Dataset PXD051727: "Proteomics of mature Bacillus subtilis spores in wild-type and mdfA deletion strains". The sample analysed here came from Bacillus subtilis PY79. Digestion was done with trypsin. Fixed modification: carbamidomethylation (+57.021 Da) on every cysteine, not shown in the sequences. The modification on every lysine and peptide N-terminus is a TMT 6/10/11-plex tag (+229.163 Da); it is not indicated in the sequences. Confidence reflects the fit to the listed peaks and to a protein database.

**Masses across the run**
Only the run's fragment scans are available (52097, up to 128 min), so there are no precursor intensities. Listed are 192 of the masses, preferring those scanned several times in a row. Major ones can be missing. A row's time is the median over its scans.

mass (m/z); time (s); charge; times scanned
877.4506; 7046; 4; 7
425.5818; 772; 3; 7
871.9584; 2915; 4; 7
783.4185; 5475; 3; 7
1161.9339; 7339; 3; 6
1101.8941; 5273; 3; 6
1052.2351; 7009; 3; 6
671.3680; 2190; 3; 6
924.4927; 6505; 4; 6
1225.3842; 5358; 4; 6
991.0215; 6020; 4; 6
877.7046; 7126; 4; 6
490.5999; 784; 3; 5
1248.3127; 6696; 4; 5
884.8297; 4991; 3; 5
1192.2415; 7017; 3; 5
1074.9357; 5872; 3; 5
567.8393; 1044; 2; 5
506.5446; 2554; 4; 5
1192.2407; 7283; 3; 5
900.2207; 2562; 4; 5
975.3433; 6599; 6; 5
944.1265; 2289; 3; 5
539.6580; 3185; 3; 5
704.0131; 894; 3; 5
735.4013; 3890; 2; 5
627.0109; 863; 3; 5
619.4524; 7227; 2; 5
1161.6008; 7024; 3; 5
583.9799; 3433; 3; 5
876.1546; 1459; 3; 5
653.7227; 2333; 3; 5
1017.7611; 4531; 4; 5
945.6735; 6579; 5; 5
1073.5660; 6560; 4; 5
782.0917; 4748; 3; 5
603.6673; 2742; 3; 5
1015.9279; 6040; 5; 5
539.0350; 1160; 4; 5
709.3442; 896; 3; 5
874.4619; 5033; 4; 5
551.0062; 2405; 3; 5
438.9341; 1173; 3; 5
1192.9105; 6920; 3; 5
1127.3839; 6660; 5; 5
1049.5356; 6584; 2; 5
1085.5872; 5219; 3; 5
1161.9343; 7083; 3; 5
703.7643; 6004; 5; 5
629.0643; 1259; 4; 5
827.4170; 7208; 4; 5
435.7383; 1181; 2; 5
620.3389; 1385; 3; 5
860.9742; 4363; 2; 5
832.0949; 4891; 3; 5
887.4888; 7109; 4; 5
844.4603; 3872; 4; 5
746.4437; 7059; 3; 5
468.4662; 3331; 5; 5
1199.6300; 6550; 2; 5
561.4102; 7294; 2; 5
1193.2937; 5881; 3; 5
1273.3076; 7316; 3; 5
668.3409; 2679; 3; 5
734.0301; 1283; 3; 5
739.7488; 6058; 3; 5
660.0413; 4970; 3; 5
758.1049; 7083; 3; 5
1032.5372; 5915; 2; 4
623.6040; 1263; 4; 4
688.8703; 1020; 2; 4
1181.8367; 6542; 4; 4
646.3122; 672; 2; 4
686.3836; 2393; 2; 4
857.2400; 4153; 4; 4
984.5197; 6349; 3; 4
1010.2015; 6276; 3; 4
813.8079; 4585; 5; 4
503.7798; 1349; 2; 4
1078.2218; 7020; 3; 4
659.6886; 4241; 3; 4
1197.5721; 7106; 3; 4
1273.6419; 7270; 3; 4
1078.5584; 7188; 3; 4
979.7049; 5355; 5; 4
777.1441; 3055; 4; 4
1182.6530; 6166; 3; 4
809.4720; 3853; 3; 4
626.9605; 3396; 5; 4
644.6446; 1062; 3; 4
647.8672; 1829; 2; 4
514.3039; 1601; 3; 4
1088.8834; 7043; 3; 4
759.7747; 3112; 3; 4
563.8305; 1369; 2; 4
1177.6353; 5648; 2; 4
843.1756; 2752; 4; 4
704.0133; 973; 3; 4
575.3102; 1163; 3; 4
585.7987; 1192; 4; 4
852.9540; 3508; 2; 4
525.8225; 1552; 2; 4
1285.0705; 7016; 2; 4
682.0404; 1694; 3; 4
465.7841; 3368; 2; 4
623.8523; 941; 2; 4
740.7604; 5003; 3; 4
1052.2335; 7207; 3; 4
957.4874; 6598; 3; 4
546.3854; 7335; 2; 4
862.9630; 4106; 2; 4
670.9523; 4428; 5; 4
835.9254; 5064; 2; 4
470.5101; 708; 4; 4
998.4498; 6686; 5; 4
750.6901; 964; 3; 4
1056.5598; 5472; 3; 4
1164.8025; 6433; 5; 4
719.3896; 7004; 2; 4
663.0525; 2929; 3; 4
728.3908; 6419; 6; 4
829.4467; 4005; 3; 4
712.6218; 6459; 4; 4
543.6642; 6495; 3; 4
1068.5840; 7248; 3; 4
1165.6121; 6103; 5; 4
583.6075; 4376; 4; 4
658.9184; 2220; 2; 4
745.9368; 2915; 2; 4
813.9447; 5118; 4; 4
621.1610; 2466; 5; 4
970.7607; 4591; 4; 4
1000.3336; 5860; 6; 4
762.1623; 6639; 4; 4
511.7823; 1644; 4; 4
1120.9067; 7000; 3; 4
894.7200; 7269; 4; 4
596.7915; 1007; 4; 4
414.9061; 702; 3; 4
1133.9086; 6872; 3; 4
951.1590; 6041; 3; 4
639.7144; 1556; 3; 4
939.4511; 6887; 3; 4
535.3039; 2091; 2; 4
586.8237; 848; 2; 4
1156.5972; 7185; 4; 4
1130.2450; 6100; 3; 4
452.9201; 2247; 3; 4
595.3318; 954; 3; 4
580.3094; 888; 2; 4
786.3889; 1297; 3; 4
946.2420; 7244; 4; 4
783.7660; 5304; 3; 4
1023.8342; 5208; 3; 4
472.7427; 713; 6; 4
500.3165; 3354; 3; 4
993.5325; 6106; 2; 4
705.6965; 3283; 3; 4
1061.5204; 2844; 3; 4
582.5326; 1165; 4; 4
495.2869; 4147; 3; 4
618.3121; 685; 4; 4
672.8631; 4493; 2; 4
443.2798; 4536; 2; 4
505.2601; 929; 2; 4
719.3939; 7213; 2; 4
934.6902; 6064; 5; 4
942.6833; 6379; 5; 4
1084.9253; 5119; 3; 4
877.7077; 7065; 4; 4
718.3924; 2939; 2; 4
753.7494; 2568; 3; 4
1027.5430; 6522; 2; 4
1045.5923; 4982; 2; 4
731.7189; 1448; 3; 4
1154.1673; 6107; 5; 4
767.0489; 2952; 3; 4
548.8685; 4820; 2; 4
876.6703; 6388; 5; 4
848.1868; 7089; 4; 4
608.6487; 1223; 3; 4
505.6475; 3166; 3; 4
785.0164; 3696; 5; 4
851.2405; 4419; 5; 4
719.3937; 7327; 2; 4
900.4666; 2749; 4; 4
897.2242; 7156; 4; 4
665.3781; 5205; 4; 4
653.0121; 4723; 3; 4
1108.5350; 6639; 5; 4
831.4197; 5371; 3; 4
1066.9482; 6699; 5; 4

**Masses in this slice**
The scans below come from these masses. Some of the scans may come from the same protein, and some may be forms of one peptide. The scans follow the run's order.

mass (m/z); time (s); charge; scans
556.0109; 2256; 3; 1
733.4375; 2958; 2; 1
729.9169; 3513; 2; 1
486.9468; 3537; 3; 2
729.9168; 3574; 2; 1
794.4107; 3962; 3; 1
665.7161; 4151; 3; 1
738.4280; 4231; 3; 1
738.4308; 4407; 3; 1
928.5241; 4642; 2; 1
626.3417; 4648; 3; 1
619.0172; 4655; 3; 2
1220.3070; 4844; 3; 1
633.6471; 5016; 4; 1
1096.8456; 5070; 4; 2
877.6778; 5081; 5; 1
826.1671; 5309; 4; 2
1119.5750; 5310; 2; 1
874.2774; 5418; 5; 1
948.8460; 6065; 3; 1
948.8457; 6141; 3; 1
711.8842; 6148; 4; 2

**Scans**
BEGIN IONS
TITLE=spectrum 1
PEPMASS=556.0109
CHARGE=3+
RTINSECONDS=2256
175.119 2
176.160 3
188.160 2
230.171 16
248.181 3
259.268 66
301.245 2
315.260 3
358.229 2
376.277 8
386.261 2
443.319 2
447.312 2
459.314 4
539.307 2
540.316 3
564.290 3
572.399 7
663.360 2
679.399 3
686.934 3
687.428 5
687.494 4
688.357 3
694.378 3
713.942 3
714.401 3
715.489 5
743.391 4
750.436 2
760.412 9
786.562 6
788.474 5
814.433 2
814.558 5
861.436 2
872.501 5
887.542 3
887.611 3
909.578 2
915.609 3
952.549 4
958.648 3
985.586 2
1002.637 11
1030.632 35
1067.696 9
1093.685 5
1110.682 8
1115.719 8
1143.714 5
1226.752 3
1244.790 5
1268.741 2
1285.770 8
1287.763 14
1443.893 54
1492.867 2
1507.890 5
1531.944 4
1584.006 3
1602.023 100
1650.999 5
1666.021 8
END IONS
Assignment: QKVTDLM(ox)K [very likely, 90%]
Explained peaks:
230.171	whole tag
358.229	b1
376.277	y1
459.314	y2-CH4SO
572.399	y3-CH4SO
687.428	y4-CH4SO
687.494	a2
715.489	b2
786.562	a3
788.474	y5-CH4SO
814.558	b3
887.542	y6-CH4SO
887.611	a4
915.609	b4
1002.637	a5
1030.632	b5
1115.719	a6
1143.714	b6
1226.752	b7-CH4SO
1666.021	precursor

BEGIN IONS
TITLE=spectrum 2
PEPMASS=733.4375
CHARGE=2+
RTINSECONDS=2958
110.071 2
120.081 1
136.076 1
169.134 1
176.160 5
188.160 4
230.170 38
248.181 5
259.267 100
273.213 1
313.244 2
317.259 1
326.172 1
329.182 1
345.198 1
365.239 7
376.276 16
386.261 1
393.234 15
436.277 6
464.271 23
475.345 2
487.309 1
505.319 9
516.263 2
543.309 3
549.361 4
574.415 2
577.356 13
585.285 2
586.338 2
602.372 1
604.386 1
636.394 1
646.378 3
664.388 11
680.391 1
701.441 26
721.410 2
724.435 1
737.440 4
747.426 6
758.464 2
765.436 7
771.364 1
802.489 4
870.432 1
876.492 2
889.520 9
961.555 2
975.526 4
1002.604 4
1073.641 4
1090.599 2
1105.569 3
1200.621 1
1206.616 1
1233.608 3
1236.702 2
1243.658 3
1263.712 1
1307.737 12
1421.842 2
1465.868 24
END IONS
Assignment: YAISTPVEK [near certain, 99%]
Explained peaks:
136.076	imm Y
230.170	whole tag
326.172	internal PVE
365.239	a1
376.276	y1
393.234	b1
436.277	a2
464.271	b2
487.309	y2-H2O
505.319	y2
549.361	a3
577.356	b3
604.386	y3
636.394	a4
646.378	b4-H2O
664.388	b4
701.441	y4
724.435	precursor-H2O++
737.440	a5
747.426	b5-H2O
765.436	b5
802.489	y5
889.520	y6
961.555	b7
1002.604	y7
1073.641	y8
1090.599	b8
1465.868	precursor

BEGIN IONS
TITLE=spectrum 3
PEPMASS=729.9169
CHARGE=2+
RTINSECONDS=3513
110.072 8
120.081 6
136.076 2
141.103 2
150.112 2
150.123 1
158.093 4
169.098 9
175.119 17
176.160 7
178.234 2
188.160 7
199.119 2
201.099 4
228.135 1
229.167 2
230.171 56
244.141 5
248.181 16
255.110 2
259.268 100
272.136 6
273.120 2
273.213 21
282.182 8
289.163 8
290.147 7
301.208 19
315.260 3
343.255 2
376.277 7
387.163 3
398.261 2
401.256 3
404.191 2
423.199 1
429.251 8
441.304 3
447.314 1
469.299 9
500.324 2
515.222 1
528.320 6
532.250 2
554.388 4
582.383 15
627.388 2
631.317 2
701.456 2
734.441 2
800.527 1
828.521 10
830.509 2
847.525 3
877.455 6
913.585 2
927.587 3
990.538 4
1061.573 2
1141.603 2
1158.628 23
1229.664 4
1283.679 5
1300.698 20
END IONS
Assignment: APAIFVVQNN(deam)R [likely, 75%]; else APAIFVVQN(deam)NR [long shot, 20%]
The site of the modification is ambiguous.
Explained peaks, taking the likeliest candidate:
120.081	imm F
158.093	y1-NH3
175.119	y1
230.171	whole tag
272.136	y2-H2O
273.120	y2-NH3
273.213	a1
282.182	internal PAI
290.147	y2
301.208	b1
387.163	y3-NH3
398.261	b2
404.191	y3
429.251	internal PAIF
441.304	a3
469.299	b3
515.222	y4-NH3
528.320	internal PAIFV
532.250	y4
554.388	a4
582.383	b4
627.388	internal PAIFVV
631.317	y5
800.527	a6
828.521	b6
877.455	y7
927.587	b7
990.538	y8
1061.573	y9
1141.603	y10-NH3
1158.628	y10

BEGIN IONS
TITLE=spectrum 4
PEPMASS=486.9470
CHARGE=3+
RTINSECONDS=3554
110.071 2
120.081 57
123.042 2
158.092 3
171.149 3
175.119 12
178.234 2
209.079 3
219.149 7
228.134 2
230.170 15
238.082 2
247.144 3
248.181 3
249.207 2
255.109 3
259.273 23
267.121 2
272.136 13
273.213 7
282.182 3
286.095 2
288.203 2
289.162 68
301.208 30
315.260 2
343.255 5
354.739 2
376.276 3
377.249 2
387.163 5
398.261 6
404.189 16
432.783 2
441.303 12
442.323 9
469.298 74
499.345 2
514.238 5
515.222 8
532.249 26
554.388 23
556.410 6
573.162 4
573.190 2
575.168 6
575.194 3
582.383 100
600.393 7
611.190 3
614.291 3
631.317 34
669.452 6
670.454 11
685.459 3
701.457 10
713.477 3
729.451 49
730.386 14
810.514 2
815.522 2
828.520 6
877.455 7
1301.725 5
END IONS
Assignment: APAIFVVQN(deam)NR [near certain, 99%]
Explained peaks:
120.081	imm F
158.092	y1-NH3
175.119	y1
219.149	internal FV-CO
228.134	internal VQ
230.170	whole tag
247.144	internal FV
272.136	y2-NH3
273.213	a1
282.182	internal PAI
289.162	y2
301.208	b1
387.163	y3-NH3
398.261	b2
404.189	y3
441.303	a3
469.298	b3
514.238	y4-H2O
515.222	y4-NH3
532.249	y4
554.388	a4
582.383	b4
614.291	y5-NH3
631.317	y5
701.457	a5
729.451	b5
730.386	y6
810.514	b6-H2O
828.520	b6
877.455	y7

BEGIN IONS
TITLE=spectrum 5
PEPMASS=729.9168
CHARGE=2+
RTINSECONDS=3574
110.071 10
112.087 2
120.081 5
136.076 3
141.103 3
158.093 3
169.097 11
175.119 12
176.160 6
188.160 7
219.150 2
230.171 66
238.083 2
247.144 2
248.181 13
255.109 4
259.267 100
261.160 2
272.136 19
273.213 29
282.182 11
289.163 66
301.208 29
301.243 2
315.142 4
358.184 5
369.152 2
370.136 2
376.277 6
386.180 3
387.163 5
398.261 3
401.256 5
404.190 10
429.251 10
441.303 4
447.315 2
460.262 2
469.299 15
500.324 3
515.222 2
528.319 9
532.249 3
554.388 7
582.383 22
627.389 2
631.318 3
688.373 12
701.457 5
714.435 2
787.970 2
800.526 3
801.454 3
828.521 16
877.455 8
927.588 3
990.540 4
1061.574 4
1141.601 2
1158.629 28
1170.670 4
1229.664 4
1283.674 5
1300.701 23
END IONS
Same neutral mass as scan 4, at another charge and at about the same time. Shared peaks include that scan's b4, b6, y1, y2, y3, y4, y5 and y7.
Assignment: APAIFVVQN(deam)NR [near certain, 99%]
Explained peaks:
112.087	imm R-NH3
120.081	imm F
141.103	internal PA-CO
158.093	y1-NH3
169.097	internal PA
175.119	y1
219.150	internal FV-CO
230.171	whole tag
247.144	internal FV
261.160	internal IF
272.136	y2-NH3
273.213	a1
282.182	internal PAI
289.163	y2
301.208	b1
386.180	y3-H2O
387.163	y3-NH3
398.261	b2
404.190	y3
429.251	internal PAIF
441.303	a3
469.299	b3
515.222	y4-NH3
528.319	internal PAIFV
532.249	y4
554.388	a4
582.383	b4
627.389	internal PAIFVV
631.318	y5
800.526	a6
828.521	b6
877.455	y7
927.588	b7
990.540	y8
1061.574	y9
1141.601	y10-NH3
1158.629	y10
1170.670	b9

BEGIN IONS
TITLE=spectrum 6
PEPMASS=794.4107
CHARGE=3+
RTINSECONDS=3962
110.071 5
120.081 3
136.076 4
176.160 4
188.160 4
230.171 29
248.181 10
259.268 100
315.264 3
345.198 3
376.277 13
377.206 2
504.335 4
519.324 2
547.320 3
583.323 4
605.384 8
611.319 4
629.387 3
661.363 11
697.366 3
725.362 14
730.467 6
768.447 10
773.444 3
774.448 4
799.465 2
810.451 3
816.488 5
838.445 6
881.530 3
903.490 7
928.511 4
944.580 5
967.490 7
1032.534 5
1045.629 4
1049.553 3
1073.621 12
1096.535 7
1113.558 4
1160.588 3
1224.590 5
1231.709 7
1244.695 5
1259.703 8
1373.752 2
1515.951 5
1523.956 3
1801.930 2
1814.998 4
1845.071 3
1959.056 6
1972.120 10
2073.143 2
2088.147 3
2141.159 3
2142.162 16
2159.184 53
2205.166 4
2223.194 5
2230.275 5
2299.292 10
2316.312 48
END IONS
Assignment: M(ox)PHNLEEQFEIYTQK [near certain, 99%]
Explained peaks:
110.071	imm H
120.081	imm F
136.076	imm Y
230.171	whole tag
376.277	y1
377.206	b1
504.335	y2
547.320	b3-CH4SO
583.323	a3
605.384	y3
611.319	b3
661.363	b4-CH4SO
697.366	a4
725.362	b4
768.447	y4
774.448	b5-CH4SO
810.451	a5
838.445	b5
881.530	y5
903.490	b6-CH4SO
967.490	b6
1032.534	b7-CH4SO
1096.535	b7
1160.588	b8-CH4SO
1224.590	b8

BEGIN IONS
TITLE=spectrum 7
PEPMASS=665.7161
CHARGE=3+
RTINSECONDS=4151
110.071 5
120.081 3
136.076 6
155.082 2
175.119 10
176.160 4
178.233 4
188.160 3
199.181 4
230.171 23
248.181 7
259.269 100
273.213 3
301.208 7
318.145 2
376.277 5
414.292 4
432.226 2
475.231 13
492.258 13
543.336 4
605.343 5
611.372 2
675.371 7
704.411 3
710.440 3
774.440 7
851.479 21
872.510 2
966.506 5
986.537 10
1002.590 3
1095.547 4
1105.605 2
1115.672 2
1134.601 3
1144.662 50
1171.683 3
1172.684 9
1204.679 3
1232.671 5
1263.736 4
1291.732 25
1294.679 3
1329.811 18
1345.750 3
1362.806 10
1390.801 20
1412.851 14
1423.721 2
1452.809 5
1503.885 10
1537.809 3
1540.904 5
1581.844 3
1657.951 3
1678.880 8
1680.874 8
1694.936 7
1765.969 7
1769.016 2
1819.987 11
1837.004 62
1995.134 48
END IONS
Assignment: ALEKEDFVLPGYR [near certain, 99%]
Explained peaks:
120.081	imm F
136.076	imm Y
175.119	y1
230.171	whole tag
273.213	a1
301.208	b1
318.145	internal PGY
414.292	b2
475.231	y4-NH3
492.258	y4
543.336	b3
605.343	y5
704.411	y6
851.479	y7
966.506	y8
1095.547	y9
1144.662	b6
1263.736	a7
1291.732	b7
1362.806	a8
1390.801	b8
1452.809	y10
1503.885	b9
1581.844	y11
1657.951	b11
1694.936	y12
1995.134	precursor

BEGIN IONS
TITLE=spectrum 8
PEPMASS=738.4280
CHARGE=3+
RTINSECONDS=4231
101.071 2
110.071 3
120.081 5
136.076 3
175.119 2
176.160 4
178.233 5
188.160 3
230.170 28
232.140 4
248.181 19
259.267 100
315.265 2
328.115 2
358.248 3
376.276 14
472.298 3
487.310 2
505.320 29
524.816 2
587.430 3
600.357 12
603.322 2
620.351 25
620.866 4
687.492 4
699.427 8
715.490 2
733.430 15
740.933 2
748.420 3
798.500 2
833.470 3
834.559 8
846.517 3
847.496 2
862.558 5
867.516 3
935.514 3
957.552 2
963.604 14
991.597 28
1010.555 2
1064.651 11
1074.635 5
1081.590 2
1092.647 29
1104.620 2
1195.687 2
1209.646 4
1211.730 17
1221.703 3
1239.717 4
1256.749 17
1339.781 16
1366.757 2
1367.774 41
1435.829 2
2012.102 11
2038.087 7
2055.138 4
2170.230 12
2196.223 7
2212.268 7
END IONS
Assignment: KQFETFQILN(deam)EK [near certain, 99%]
Explained peaks:
101.071	imm Q
120.081	imm F
230.170	whole tag
358.248	b2++
376.276	y1
487.310	y2-H2O
505.320	y2
587.430	b1
603.322	y3-NH3
620.351	y3
687.492	a2
715.490	b2
733.430	y4
740.933	b8++
834.559	a3
846.517	y5
862.558	b3
957.552	y6-NH3
963.604	a4
991.597	b4
1064.651	a5
1074.635	b5-H2O
1092.647	b5
1104.620	y7-NH3
1221.703	b6-H2O
1239.717	b6
1339.781	a7
1367.774	b7

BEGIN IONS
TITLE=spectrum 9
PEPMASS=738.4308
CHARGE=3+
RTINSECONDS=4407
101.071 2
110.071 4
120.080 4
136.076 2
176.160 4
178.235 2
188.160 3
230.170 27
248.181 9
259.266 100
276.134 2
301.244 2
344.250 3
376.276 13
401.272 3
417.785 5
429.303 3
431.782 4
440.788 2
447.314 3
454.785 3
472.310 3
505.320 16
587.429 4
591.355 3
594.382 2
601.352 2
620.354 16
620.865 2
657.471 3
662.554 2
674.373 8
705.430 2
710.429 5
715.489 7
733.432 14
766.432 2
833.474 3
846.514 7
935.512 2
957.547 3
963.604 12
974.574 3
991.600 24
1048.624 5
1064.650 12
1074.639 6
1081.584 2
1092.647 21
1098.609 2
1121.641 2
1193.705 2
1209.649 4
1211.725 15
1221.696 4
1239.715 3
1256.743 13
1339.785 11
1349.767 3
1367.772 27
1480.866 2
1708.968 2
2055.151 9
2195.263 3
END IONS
The same precursor as scan 8, but 3 min later. Recurring here: that scan's b4, b5, b6, b7, y1, y2, y4 and y5.
Assignment: KQFETFQILN(deam)EK [near certain, 98%]
Explained peaks:
101.071	imm Q
120.080	imm F
230.170	whole tag
376.276	y1
431.782	b3++
505.320	y2
587.429	b1
715.489	b2
733.432	y4
846.514	y5
957.547	y6-NH3
963.604	a4
974.574	y6
991.600	b4
1064.650	a5
1074.639	b5-H2O
1092.647	b5
1121.641	y7
1211.725	a6
1221.696	b6-H2O
1239.715	b6
1339.785	a7
1349.767	b7-H2O
1367.772	b7
1480.866	b8
1708.968	b10

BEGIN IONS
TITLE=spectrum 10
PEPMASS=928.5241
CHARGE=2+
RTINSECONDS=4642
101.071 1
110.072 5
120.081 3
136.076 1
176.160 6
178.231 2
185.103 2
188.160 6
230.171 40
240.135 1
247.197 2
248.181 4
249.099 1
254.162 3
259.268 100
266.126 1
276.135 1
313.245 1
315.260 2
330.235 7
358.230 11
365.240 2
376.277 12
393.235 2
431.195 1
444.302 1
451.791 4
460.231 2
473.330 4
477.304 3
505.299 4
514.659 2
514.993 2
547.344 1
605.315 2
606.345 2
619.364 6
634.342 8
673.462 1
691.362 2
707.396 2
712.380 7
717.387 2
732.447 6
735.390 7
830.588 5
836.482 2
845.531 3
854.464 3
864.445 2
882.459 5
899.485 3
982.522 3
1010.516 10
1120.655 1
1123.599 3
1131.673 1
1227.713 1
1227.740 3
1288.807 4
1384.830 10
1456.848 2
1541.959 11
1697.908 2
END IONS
Assignment: QFETFQILNEK at M+1 [near certain, 99%]
Explained peaks:
101.071	imm Q
120.081	imm F
230.171	whole tag
330.235	a1
358.230	b1
376.277	y1
477.304	a2
505.299	b2
606.345	a3
619.364	y3
634.342	b3
707.396	a4
732.447	y4
735.390	b4
845.531	y5
854.464	a5
864.445	b5-H2O
882.459	b5
982.522	a6
1010.516	b6
1120.655	y7
1123.599	b7

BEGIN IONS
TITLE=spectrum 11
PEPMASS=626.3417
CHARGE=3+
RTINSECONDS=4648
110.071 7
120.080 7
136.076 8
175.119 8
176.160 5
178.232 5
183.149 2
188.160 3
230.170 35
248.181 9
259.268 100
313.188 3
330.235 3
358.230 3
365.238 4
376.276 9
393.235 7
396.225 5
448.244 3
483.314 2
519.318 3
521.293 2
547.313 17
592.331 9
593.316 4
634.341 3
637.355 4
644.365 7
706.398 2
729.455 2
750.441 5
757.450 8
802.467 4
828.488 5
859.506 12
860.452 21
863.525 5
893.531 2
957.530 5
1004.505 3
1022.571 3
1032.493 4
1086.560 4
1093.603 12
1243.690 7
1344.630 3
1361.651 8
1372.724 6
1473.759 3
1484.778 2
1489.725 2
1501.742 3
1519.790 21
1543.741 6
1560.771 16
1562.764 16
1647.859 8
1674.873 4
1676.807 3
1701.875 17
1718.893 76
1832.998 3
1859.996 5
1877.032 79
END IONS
Assignment: unassigned

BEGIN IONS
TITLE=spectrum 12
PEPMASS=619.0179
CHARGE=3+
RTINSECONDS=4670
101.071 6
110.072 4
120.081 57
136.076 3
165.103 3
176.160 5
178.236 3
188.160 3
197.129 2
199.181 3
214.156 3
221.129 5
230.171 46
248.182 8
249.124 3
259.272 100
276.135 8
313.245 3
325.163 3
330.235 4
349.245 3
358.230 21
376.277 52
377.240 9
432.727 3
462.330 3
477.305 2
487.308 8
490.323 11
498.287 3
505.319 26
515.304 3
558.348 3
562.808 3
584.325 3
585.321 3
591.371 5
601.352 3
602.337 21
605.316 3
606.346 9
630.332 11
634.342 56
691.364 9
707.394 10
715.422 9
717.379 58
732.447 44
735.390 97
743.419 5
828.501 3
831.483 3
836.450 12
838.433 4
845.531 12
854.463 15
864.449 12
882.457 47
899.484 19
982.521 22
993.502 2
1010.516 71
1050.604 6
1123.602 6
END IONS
Assignment: QFETFQILNEK [near certain, 99%]
Explained peaks:
101.071	imm Q
120.081	imm F
221.129	internal TF-CO
230.171	whole tag
249.124	internal TF
276.135	internal FQ
330.235	a1
358.230	b1
376.277	y1
477.305	a2
487.308	y2-H2O
505.319	y2
601.352	y3-H2O
602.337	y3-NH3
606.346	a3
634.342	b3
707.394	a4
715.422	y4-NH3
717.379	b4-H2O
732.447	y4
735.390	b4
828.501	y5-NH3
845.531	y5
854.463	a5
864.449	b5-H2O
882.457	b5
982.521	a6
1010.516	b6
1123.602	b7

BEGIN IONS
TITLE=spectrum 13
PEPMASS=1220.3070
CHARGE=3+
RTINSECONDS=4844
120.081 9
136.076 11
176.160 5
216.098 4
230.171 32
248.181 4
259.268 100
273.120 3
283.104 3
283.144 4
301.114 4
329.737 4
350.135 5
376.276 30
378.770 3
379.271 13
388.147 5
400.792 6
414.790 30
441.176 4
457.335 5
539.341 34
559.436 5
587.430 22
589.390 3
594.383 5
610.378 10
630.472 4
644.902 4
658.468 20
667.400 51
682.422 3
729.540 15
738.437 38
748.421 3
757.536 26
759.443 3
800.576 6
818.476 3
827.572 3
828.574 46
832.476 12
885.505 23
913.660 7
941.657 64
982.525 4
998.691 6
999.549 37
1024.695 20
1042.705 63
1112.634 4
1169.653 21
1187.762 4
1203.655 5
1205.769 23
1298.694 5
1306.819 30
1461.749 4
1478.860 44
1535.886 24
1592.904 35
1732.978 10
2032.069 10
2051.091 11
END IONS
Assignment: KAVAITYTGDGGASQGDFYEGINFAGAYK [near certain, 99%]
Explained peaks:
120.081	imm F
136.076	imm Y
216.098	internal SQ
230.171	whole tag
273.120	internal SQG
301.114	internal QGD
329.737	b2++
350.135	internal YEG
376.276	y1
379.271	b3++
388.147	internal SQGD
414.790	b4++
539.341	y2
559.436	a1
587.430	b1
594.383	b7-H2O++
610.378	y3
630.472	a2
644.902	b8-H2O++
658.468	b2
667.400	y4
682.422	b9++
729.540	a3
738.437	y5
757.536	b3
759.443	b11-H2O++
800.576	a4
828.574	b4
832.476	b13++
885.505	y6
913.660	a5
941.657	b5
982.525	y7-NH3
999.549	y7
1024.695	b6-H2O
1042.705	b6
1112.634	y8
1169.653	y9
1187.762	b7-H2O
1205.769	b7
1298.694	y10
1306.819	b8
1461.749	y11
1478.860	b10
1535.886	b11
1592.904	b12
1732.978	b14-H2O
2051.091	b17

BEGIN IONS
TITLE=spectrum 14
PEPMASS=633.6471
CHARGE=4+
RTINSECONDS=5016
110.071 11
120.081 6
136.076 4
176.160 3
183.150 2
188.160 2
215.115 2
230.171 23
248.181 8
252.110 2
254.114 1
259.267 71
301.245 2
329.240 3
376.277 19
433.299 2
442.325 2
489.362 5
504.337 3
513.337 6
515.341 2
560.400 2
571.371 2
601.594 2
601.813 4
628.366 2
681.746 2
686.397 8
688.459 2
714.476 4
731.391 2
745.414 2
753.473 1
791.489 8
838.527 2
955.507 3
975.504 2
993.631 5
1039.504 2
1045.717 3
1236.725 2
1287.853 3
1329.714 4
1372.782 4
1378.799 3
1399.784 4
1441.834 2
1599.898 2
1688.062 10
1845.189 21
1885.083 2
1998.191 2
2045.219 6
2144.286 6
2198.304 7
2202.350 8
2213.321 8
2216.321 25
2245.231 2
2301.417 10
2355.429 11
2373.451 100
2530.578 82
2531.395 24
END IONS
Assignment: VIEDAKEEIKQAIK at M+1 [very likely, 90%]
Explained peaks:
230.171	whole tag
301.245	a1
329.240	b1
376.277	y1
442.325	b2
489.362	y2
560.400	y3
571.371	b3
686.397	b4
688.459	y4
1045.717	y5
1287.853	y7
1372.782	b8
1845.189	y10
2202.350	y13
2530.578	precursor

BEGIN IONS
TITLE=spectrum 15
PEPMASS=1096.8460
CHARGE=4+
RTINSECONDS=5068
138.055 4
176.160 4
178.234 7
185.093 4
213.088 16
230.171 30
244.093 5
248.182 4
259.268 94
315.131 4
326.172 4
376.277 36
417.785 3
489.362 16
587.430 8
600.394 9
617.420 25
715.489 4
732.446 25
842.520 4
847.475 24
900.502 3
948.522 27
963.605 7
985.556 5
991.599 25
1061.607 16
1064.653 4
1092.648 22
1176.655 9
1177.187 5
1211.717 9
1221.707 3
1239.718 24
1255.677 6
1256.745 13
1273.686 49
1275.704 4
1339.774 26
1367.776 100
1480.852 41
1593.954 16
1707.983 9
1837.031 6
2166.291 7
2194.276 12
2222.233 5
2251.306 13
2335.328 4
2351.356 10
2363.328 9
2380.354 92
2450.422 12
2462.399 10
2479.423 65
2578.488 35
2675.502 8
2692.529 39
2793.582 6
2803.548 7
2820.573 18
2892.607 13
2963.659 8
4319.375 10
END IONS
Assignment: KQFETFQILNEKGEVVNEAAM(ox)PDLTDDQLK at M+1 [near certain, 99%]
Explained peaks:
185.093	internal PD-CO
213.088	internal PD
230.171	whole tag
244.093	internal NE
315.131	internal NEA
326.172	internal PDL
376.277	y1
489.362	y2
587.430	b1
600.394	y3-NH3
617.420	y3
715.489	b2
732.446	y4
847.475	y5
948.522	y6
963.605	a4
991.599	b4
1061.607	y7
1064.653	a5
1092.648	b5
1211.717	a6
1221.707	b6-H2O
1239.718	b6
1255.677	y9-H2O
1273.686	y9
1339.774	a7
1367.776	b7
1480.852	b8
1593.954	b9
1707.983	b10
1837.031	b11
2166.291	a12
2194.276	b12
2251.306	b13
2363.328	b14-NH3
2380.354	b14
2462.399	b15-NH3
2479.423	b15
2578.488	b16
2675.502	b17-NH3
2692.529	b17
2803.548	b18-H2O
2892.607	b19
2963.659	b20

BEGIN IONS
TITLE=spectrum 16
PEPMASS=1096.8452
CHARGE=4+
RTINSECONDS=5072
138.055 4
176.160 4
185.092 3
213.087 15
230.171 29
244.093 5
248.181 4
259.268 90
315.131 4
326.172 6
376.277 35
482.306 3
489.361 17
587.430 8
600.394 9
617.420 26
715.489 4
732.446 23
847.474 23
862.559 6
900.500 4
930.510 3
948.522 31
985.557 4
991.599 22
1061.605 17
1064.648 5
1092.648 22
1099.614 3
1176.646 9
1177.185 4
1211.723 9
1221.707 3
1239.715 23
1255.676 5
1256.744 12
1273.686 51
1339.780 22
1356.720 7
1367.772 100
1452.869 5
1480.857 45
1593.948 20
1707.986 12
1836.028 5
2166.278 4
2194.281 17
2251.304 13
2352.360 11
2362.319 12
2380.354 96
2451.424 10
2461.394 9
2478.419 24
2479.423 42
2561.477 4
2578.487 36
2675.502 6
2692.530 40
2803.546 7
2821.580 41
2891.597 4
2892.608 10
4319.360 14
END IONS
Assignment: KQFETFQILNEKGEVVNEAAM(ox)PDLTDDQLK at M+1 [near certain, 98%]
Explained peaks:
185.092	internal PD-CO
213.087	internal PD
230.171	whole tag
244.093	internal NE
315.131	internal NEA
326.172	internal PDL
376.277	y1
489.361	y2
587.430	b1
600.394	y3-NH3
617.420	y3
715.489	b2
732.446	y4
847.474	y5
862.559	b3
930.510	y6-H2O
948.522	y6
991.599	b4
1061.605	y7
1064.648	a5
1092.648	b5
1211.723	a6
1221.707	b6-H2O
1239.715	b6
1255.676	y9-H2O
1273.686	y9
1339.780	a7
1356.720	y10-CH4SO
1367.772	b7
1452.869	a8
1480.857	b8
1593.948	b9
1707.986	b10
2194.281	b12
2251.304	b13
2352.360	a14
2380.354	b14
2451.424	a15
2461.394	b15-H2O
2479.423	b15
2561.477	b16-NH3
2578.487	b16
2675.502	b17-NH3
2692.530	b17
2803.546	b18-H2O
2821.580	b18
2892.608	b19

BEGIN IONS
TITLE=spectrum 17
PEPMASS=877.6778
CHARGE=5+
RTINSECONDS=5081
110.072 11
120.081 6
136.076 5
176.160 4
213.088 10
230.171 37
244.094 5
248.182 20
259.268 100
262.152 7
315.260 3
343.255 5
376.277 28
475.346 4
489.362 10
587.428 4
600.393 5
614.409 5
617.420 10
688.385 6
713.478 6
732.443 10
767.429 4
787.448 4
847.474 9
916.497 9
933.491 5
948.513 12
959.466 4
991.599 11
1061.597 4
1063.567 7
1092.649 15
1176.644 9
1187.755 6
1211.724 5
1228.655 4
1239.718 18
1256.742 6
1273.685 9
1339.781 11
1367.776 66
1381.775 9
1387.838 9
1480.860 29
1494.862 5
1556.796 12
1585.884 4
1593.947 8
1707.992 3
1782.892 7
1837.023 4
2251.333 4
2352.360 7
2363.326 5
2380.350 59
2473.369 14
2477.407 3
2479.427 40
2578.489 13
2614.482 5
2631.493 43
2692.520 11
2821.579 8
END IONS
Assignment: KQFETFQILNEKGEVVNEAAM(ox)PDLTDDQLK at M+1 [near certain, 98%]
Explained peaks:
120.081	imm F
213.088	internal PD
230.171	whole tag
244.094	internal NE
376.277	y1
489.362	y2
587.428	b1
600.393	y3-NH3
617.420	y3
732.443	y4
847.474	y5
948.513	y6
991.599	b4
1061.597	y7
1092.649	b5
1176.644	y8
1211.724	a6
1239.718	b6
1273.685	y9
1339.781	a7
1367.776	b7
1480.860	b8
1593.947	b9
1707.992	b10
1837.023	b11
2251.333	b13
2352.360	a14
2363.326	b14-NH3
2380.350	b14
2479.427	b15
2578.489	b16
2692.520	b17
2821.579	b18

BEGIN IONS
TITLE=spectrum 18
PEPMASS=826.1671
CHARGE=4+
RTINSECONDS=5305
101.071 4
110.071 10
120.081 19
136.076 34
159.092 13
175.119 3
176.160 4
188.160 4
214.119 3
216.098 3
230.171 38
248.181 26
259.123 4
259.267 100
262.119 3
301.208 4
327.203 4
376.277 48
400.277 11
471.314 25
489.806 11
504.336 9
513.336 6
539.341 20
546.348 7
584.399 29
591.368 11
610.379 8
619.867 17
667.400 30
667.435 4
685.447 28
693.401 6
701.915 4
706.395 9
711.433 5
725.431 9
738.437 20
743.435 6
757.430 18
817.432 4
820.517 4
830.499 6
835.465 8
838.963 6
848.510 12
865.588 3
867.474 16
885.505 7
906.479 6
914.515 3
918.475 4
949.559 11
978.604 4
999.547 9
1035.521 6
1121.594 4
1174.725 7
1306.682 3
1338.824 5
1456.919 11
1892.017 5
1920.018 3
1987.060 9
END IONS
Against scan 13, this peptide measures about 357.26 Da lighter. The peaks in common include scan 13's y1, y2, y3, y4, y5, y6 and y7. Shifted by that mass: scan 13's b2 to 301.208 (b1 here), b3 to 400.277 (b2 here), b4 to 471.314 (b3 here), b5 to 584.399 (b4 here), b6 to 685.447 (b5 here).
Assignment: AVAITYTGDGGASQGDFYEGINFAGAYK [near certain, 99%]
Explained peaks:
101.071	imm Q
120.081	imm F
136.076	imm Y
216.098	internal SQ
230.171	whole tag
262.119	internal NF
301.208	b1
376.277	y1
400.277	b2
471.314	b3
539.341	y2
584.399	b4
610.379	y3
667.400	y4
667.435	b5-H2O
685.447	b5
738.437	y5
820.517	a6
830.499	b6-H2O
848.510	b6
885.505	y6
949.559	b7
999.547	y7
1306.682	b12
Further peaks fit a co-eluting peptide: KLYDLM(ox)FQYGWYSVEAEDSQK [z=4] - y2 504.336, y3 591.368, y4 706.395, y6 906.479, b4 978.604, y7 1035.521, b11 1920.018

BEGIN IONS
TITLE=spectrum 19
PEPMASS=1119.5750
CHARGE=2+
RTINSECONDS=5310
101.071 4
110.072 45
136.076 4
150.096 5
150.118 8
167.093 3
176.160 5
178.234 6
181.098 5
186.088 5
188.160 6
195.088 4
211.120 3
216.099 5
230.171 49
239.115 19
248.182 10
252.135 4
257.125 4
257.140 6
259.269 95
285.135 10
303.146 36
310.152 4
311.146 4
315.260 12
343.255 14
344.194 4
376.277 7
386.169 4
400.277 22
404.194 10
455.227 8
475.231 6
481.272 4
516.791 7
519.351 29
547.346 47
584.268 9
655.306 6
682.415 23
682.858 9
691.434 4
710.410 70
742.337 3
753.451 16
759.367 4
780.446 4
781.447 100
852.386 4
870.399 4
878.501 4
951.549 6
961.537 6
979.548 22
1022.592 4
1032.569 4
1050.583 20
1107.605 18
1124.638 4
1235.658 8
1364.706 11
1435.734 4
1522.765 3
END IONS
Assignment: LGFYAPTAGQEASQIATHF [near certain, 99%]
Explained peaks:
101.071	imm Q
110.072	imm H
136.076	imm Y
186.088	internal GQ
211.120	internal TH-CO
216.099	internal SQ
230.171	whole tag
239.115	internal TH
257.125	internal AGQ
285.135	y2-H2O
303.146	y2
310.152	internal ATH
315.260	a1
343.255	b1
386.169	internal AGQE
400.277	b2
404.194	y3
455.227	internal PTAGQ
475.231	y4
519.351	a3
547.346	b3
584.268	internal PTAGQE
682.415	a4
710.410	b4
753.451	a5
781.447	b5
878.501	b6
951.549	a7
961.537	b7-H2O
979.548	b7
1022.592	a8
1032.569	b8-H2O
1050.583	b8
1107.605	b9
1235.658	b10
1364.706	b11
1435.734	b12
1522.765	b13

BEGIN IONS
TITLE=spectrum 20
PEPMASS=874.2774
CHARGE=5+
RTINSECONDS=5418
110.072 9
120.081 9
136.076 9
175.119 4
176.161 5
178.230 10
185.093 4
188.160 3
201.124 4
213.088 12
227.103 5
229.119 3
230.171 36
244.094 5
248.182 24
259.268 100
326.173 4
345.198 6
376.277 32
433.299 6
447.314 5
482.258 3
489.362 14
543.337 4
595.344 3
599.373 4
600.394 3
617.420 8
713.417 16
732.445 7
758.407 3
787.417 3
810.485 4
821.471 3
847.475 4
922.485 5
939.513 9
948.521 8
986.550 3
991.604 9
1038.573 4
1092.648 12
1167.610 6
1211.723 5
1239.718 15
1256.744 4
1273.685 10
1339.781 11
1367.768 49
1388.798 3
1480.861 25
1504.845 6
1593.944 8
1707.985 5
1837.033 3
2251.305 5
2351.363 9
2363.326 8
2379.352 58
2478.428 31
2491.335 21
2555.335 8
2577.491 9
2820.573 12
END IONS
Against scan 9, this peptide measures about 2154.08 Da heavier. The peaks in common include that scan's b4, b5, b6, b7, b8 and y1.
Assignment: KQFETFQILNEKGEVVNEAAMPDLTDDQLK [near certain, 99%]
Explained peaks:
120.081	imm F
230.171	whole tag
326.173	internal PDL
376.277	y1
489.362	y2
600.394	y3-NH3
617.420	y3
732.445	y4
847.475	y5
948.521	y6
991.604	b4
1092.648	b5
1211.723	a6
1239.718	b6
1273.685	y9
1339.781	a7
1367.768	b7
1480.861	b8
1593.944	b9
1707.985	b10
1837.033	b11
2251.305	b13
2363.326	b14-NH3

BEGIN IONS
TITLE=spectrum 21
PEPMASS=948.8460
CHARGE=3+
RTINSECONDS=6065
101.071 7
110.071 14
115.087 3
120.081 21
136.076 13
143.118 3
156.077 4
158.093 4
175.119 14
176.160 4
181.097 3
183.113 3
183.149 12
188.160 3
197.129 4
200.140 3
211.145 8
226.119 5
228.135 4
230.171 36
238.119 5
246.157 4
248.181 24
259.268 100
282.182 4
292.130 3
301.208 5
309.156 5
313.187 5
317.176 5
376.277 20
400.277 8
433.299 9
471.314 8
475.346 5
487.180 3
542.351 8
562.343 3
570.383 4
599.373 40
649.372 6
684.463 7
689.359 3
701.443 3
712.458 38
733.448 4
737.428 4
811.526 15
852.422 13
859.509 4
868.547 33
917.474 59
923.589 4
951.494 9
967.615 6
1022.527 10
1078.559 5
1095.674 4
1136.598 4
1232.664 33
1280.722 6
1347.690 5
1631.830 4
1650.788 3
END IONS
Assignment: AVAAGIVGVQVDGMDPLAVYAATAEAR [near certain, 99%]
Explained peaks:
101.071	imm Q
136.076	imm Y
158.093	y1-NH3
175.119	y1
230.171	whole tag
246.157	y2
282.182	internal PLA
301.208	b1
313.187	internal AAGI
400.277	b2
471.314	b3
542.351	b4
599.373	b5
684.463	a6
689.359	y7
712.458	b6
811.526	b7
852.422	y8
868.547	b8
951.494	y9
967.615	b9
1022.527	y10
1095.674	b10
1232.664	y12
1347.690	y13
1650.788	y16

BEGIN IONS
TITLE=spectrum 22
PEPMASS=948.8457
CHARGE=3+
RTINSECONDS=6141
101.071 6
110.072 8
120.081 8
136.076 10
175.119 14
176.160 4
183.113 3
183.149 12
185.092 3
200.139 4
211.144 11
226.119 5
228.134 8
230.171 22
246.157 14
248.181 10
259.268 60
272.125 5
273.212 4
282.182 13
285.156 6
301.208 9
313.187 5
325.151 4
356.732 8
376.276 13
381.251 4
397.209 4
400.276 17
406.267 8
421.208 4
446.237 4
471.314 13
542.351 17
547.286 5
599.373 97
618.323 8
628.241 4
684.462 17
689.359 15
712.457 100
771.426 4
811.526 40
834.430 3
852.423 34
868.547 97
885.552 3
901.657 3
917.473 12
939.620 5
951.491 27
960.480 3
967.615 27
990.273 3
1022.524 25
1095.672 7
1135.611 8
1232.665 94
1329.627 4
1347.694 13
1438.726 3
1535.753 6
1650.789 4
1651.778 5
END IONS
Same precursor as scan 21. Shared peaks include that scan's y2, y7, y8, y9, y10, y12, y13 and y16.
Assignment: AVAAGIVGVQVDGMDPLAVYAATAEAR [near certain, 99%]
Explained peaks:
101.071	imm Q
136.076	imm Y
175.119	y1
183.149	internal PL-CO
200.139	internal VQ-CO
211.144	internal PL
228.134	internal VQ
230.171	whole tag
246.157	y2
272.125	internal VDG
273.212	a1
282.182	internal PLA
285.156	internal GVQ
301.208	b1
313.187	internal AAGI
381.251	internal PLAV
397.209	internal DPLA
400.276	b2
446.237	y4
471.314	b3
542.351	b4
547.286	y5
599.373	b5
618.323	y6
684.462	a6
689.359	y7
712.457	b6
811.526	b7
852.423	y8
868.547	b8
939.620	a9
951.491	y9
967.615	b9
1022.524	y10
1095.672	b10
1135.611	y11
1232.665	y12
1347.694	y13
1535.753	y15
1650.789	y16
1651.778	y16 isotope

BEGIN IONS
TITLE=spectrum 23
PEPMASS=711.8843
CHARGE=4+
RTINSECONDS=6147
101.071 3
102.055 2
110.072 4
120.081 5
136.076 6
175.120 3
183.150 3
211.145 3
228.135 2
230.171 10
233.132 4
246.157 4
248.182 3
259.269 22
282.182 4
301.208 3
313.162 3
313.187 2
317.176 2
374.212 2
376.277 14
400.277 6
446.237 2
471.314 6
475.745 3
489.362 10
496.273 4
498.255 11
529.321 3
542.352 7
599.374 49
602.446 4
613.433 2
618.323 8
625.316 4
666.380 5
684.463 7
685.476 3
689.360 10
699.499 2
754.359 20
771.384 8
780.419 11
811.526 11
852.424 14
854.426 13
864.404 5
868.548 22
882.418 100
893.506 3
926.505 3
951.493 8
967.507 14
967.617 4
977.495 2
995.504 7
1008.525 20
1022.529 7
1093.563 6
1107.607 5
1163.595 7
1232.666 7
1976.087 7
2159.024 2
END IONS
Same neutral mass as scan 22, in a different charge state and at about the same time. Shared peaks include scan 22's y2, y4, y6, y7, y8, y9, y10 and y12.
Assignment: AVAAGIVGVQVDGMDPLAVYAATAEAR [near certain, 99%]
Explained peaks:
101.071	imm Q
102.055	imm E
136.076	imm Y
175.120	y1
230.171	whole tag
246.157	y2
282.182	internal PLA
301.208	b1
313.187	internal AAGI
400.277	b2
446.237	y4
471.314	b3
542.352	b4
599.374	b5
618.323	y6
689.360	y7
811.526	b7
852.424	y8
868.548	b8
951.493	y9
967.617	b9
1022.529	y10
1232.666	y12
1976.087	b19-NH3

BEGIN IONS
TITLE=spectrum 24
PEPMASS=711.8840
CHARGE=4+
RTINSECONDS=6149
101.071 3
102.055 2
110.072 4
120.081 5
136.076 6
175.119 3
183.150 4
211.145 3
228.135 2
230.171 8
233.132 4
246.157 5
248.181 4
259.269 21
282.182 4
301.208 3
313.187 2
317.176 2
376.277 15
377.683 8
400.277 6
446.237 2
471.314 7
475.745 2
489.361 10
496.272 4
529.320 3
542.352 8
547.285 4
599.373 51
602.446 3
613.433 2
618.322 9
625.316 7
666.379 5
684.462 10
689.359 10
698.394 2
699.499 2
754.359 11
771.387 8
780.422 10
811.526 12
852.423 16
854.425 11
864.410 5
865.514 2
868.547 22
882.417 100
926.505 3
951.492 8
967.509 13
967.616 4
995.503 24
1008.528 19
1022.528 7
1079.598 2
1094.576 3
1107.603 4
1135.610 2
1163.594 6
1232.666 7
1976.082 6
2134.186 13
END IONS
The same precursor as scan 23 and at about the same time. Recurring here: scan 23's y2, y4, y6, y7, y8, y9, y10 and y12.
Assignment: AVAAGIVGVQVDGMDPLAVYAATAEAR [near certain, 99%]
Explained peaks:
101.071	imm Q
102.055	imm E
136.076	imm Y
175.119	y1
230.171	whole tag
246.157	y2
282.182	internal PLA
301.208	b1
313.187	internal AAGI
400.277	b2
446.237	y4
471.314	b3
542.352	b4
547.285	y5
599.373	b5
618.322	y6
689.359	y7
811.526	b7
852.423	y8
868.547	b8
951.492	y9
967.616	b9
1022.528	y10
1135.610	y11
1232.666	y12
1976.082	b19-NH3

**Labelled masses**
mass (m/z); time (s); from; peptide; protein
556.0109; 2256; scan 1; QKVTDLM(ox)K; pdhA
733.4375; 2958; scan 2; YAISTPVEK; pdhA
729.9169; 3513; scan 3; APAIFVVQNN(deam)R (site uncertain); pdhA
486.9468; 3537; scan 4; APAIFVVQN(deam)NR; pdhA
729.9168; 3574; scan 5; APAIFVVQN(deam)NR; pdhA
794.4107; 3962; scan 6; M(ox)PHNLEEQFEIYTQK; pdhA
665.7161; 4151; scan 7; ALEKEDFVLPGYR; pdhA
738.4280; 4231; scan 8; KQFETFQILN(deam)EK; pdhA
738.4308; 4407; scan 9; KQFETFQILN(deam)EK; pdhA
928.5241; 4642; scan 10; QFETFQILNEK at M+1; pdhA
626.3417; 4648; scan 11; unassigned; -
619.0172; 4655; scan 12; QFETFQILNEK; pdhA
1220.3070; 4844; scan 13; KAVAITYTGDGGASQGDFYEGINFAGAYK; pdhA
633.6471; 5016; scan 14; VIEDAKEEIKQAIK at M+1; pdhA
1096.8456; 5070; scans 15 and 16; KQFETFQILNEKGEVVNEAAM(ox)PDLTDDQLK at M+1; pdhA
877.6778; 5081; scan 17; KQFETFQILNEKGEVVNEAAM(ox)PDLTDDQLK at M+1; pdhA
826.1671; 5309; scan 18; AVAITYTGDGGASQGDFYEGINFAGAYK; pdhA
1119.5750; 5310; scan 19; LGFYAPTAGQEASQIATHF; pdhA
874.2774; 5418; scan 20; KQFETFQILNEKGEVVNEAAMPDLTDDQLK; pdhA
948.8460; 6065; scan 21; AVAAGIVGVQVDGMDPLAVYAATAEAR; pdhA
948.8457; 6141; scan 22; AVAAGIVGVQVDGMDPLAVYAATAEAR; pdhA
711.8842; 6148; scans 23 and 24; AVAAGIVGVQVDGMDPLAVYAATAEAR; pdhA

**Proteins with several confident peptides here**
- Scans 1, 2, 3, 4, 5, 6, 7, 8, 9, 10, 12, 13, 14, 15, 16, 17, 18, 19, 20, 21, 22, 23 and 24: 13 peptides of Pyruvate dehydrogenase E1 component subunit alpha (pdhA, P21881). These scans cover residues 21-50, 75-106, 167-215, 226-252, 320-333, 341-348 and 354-368 of its 371 residues.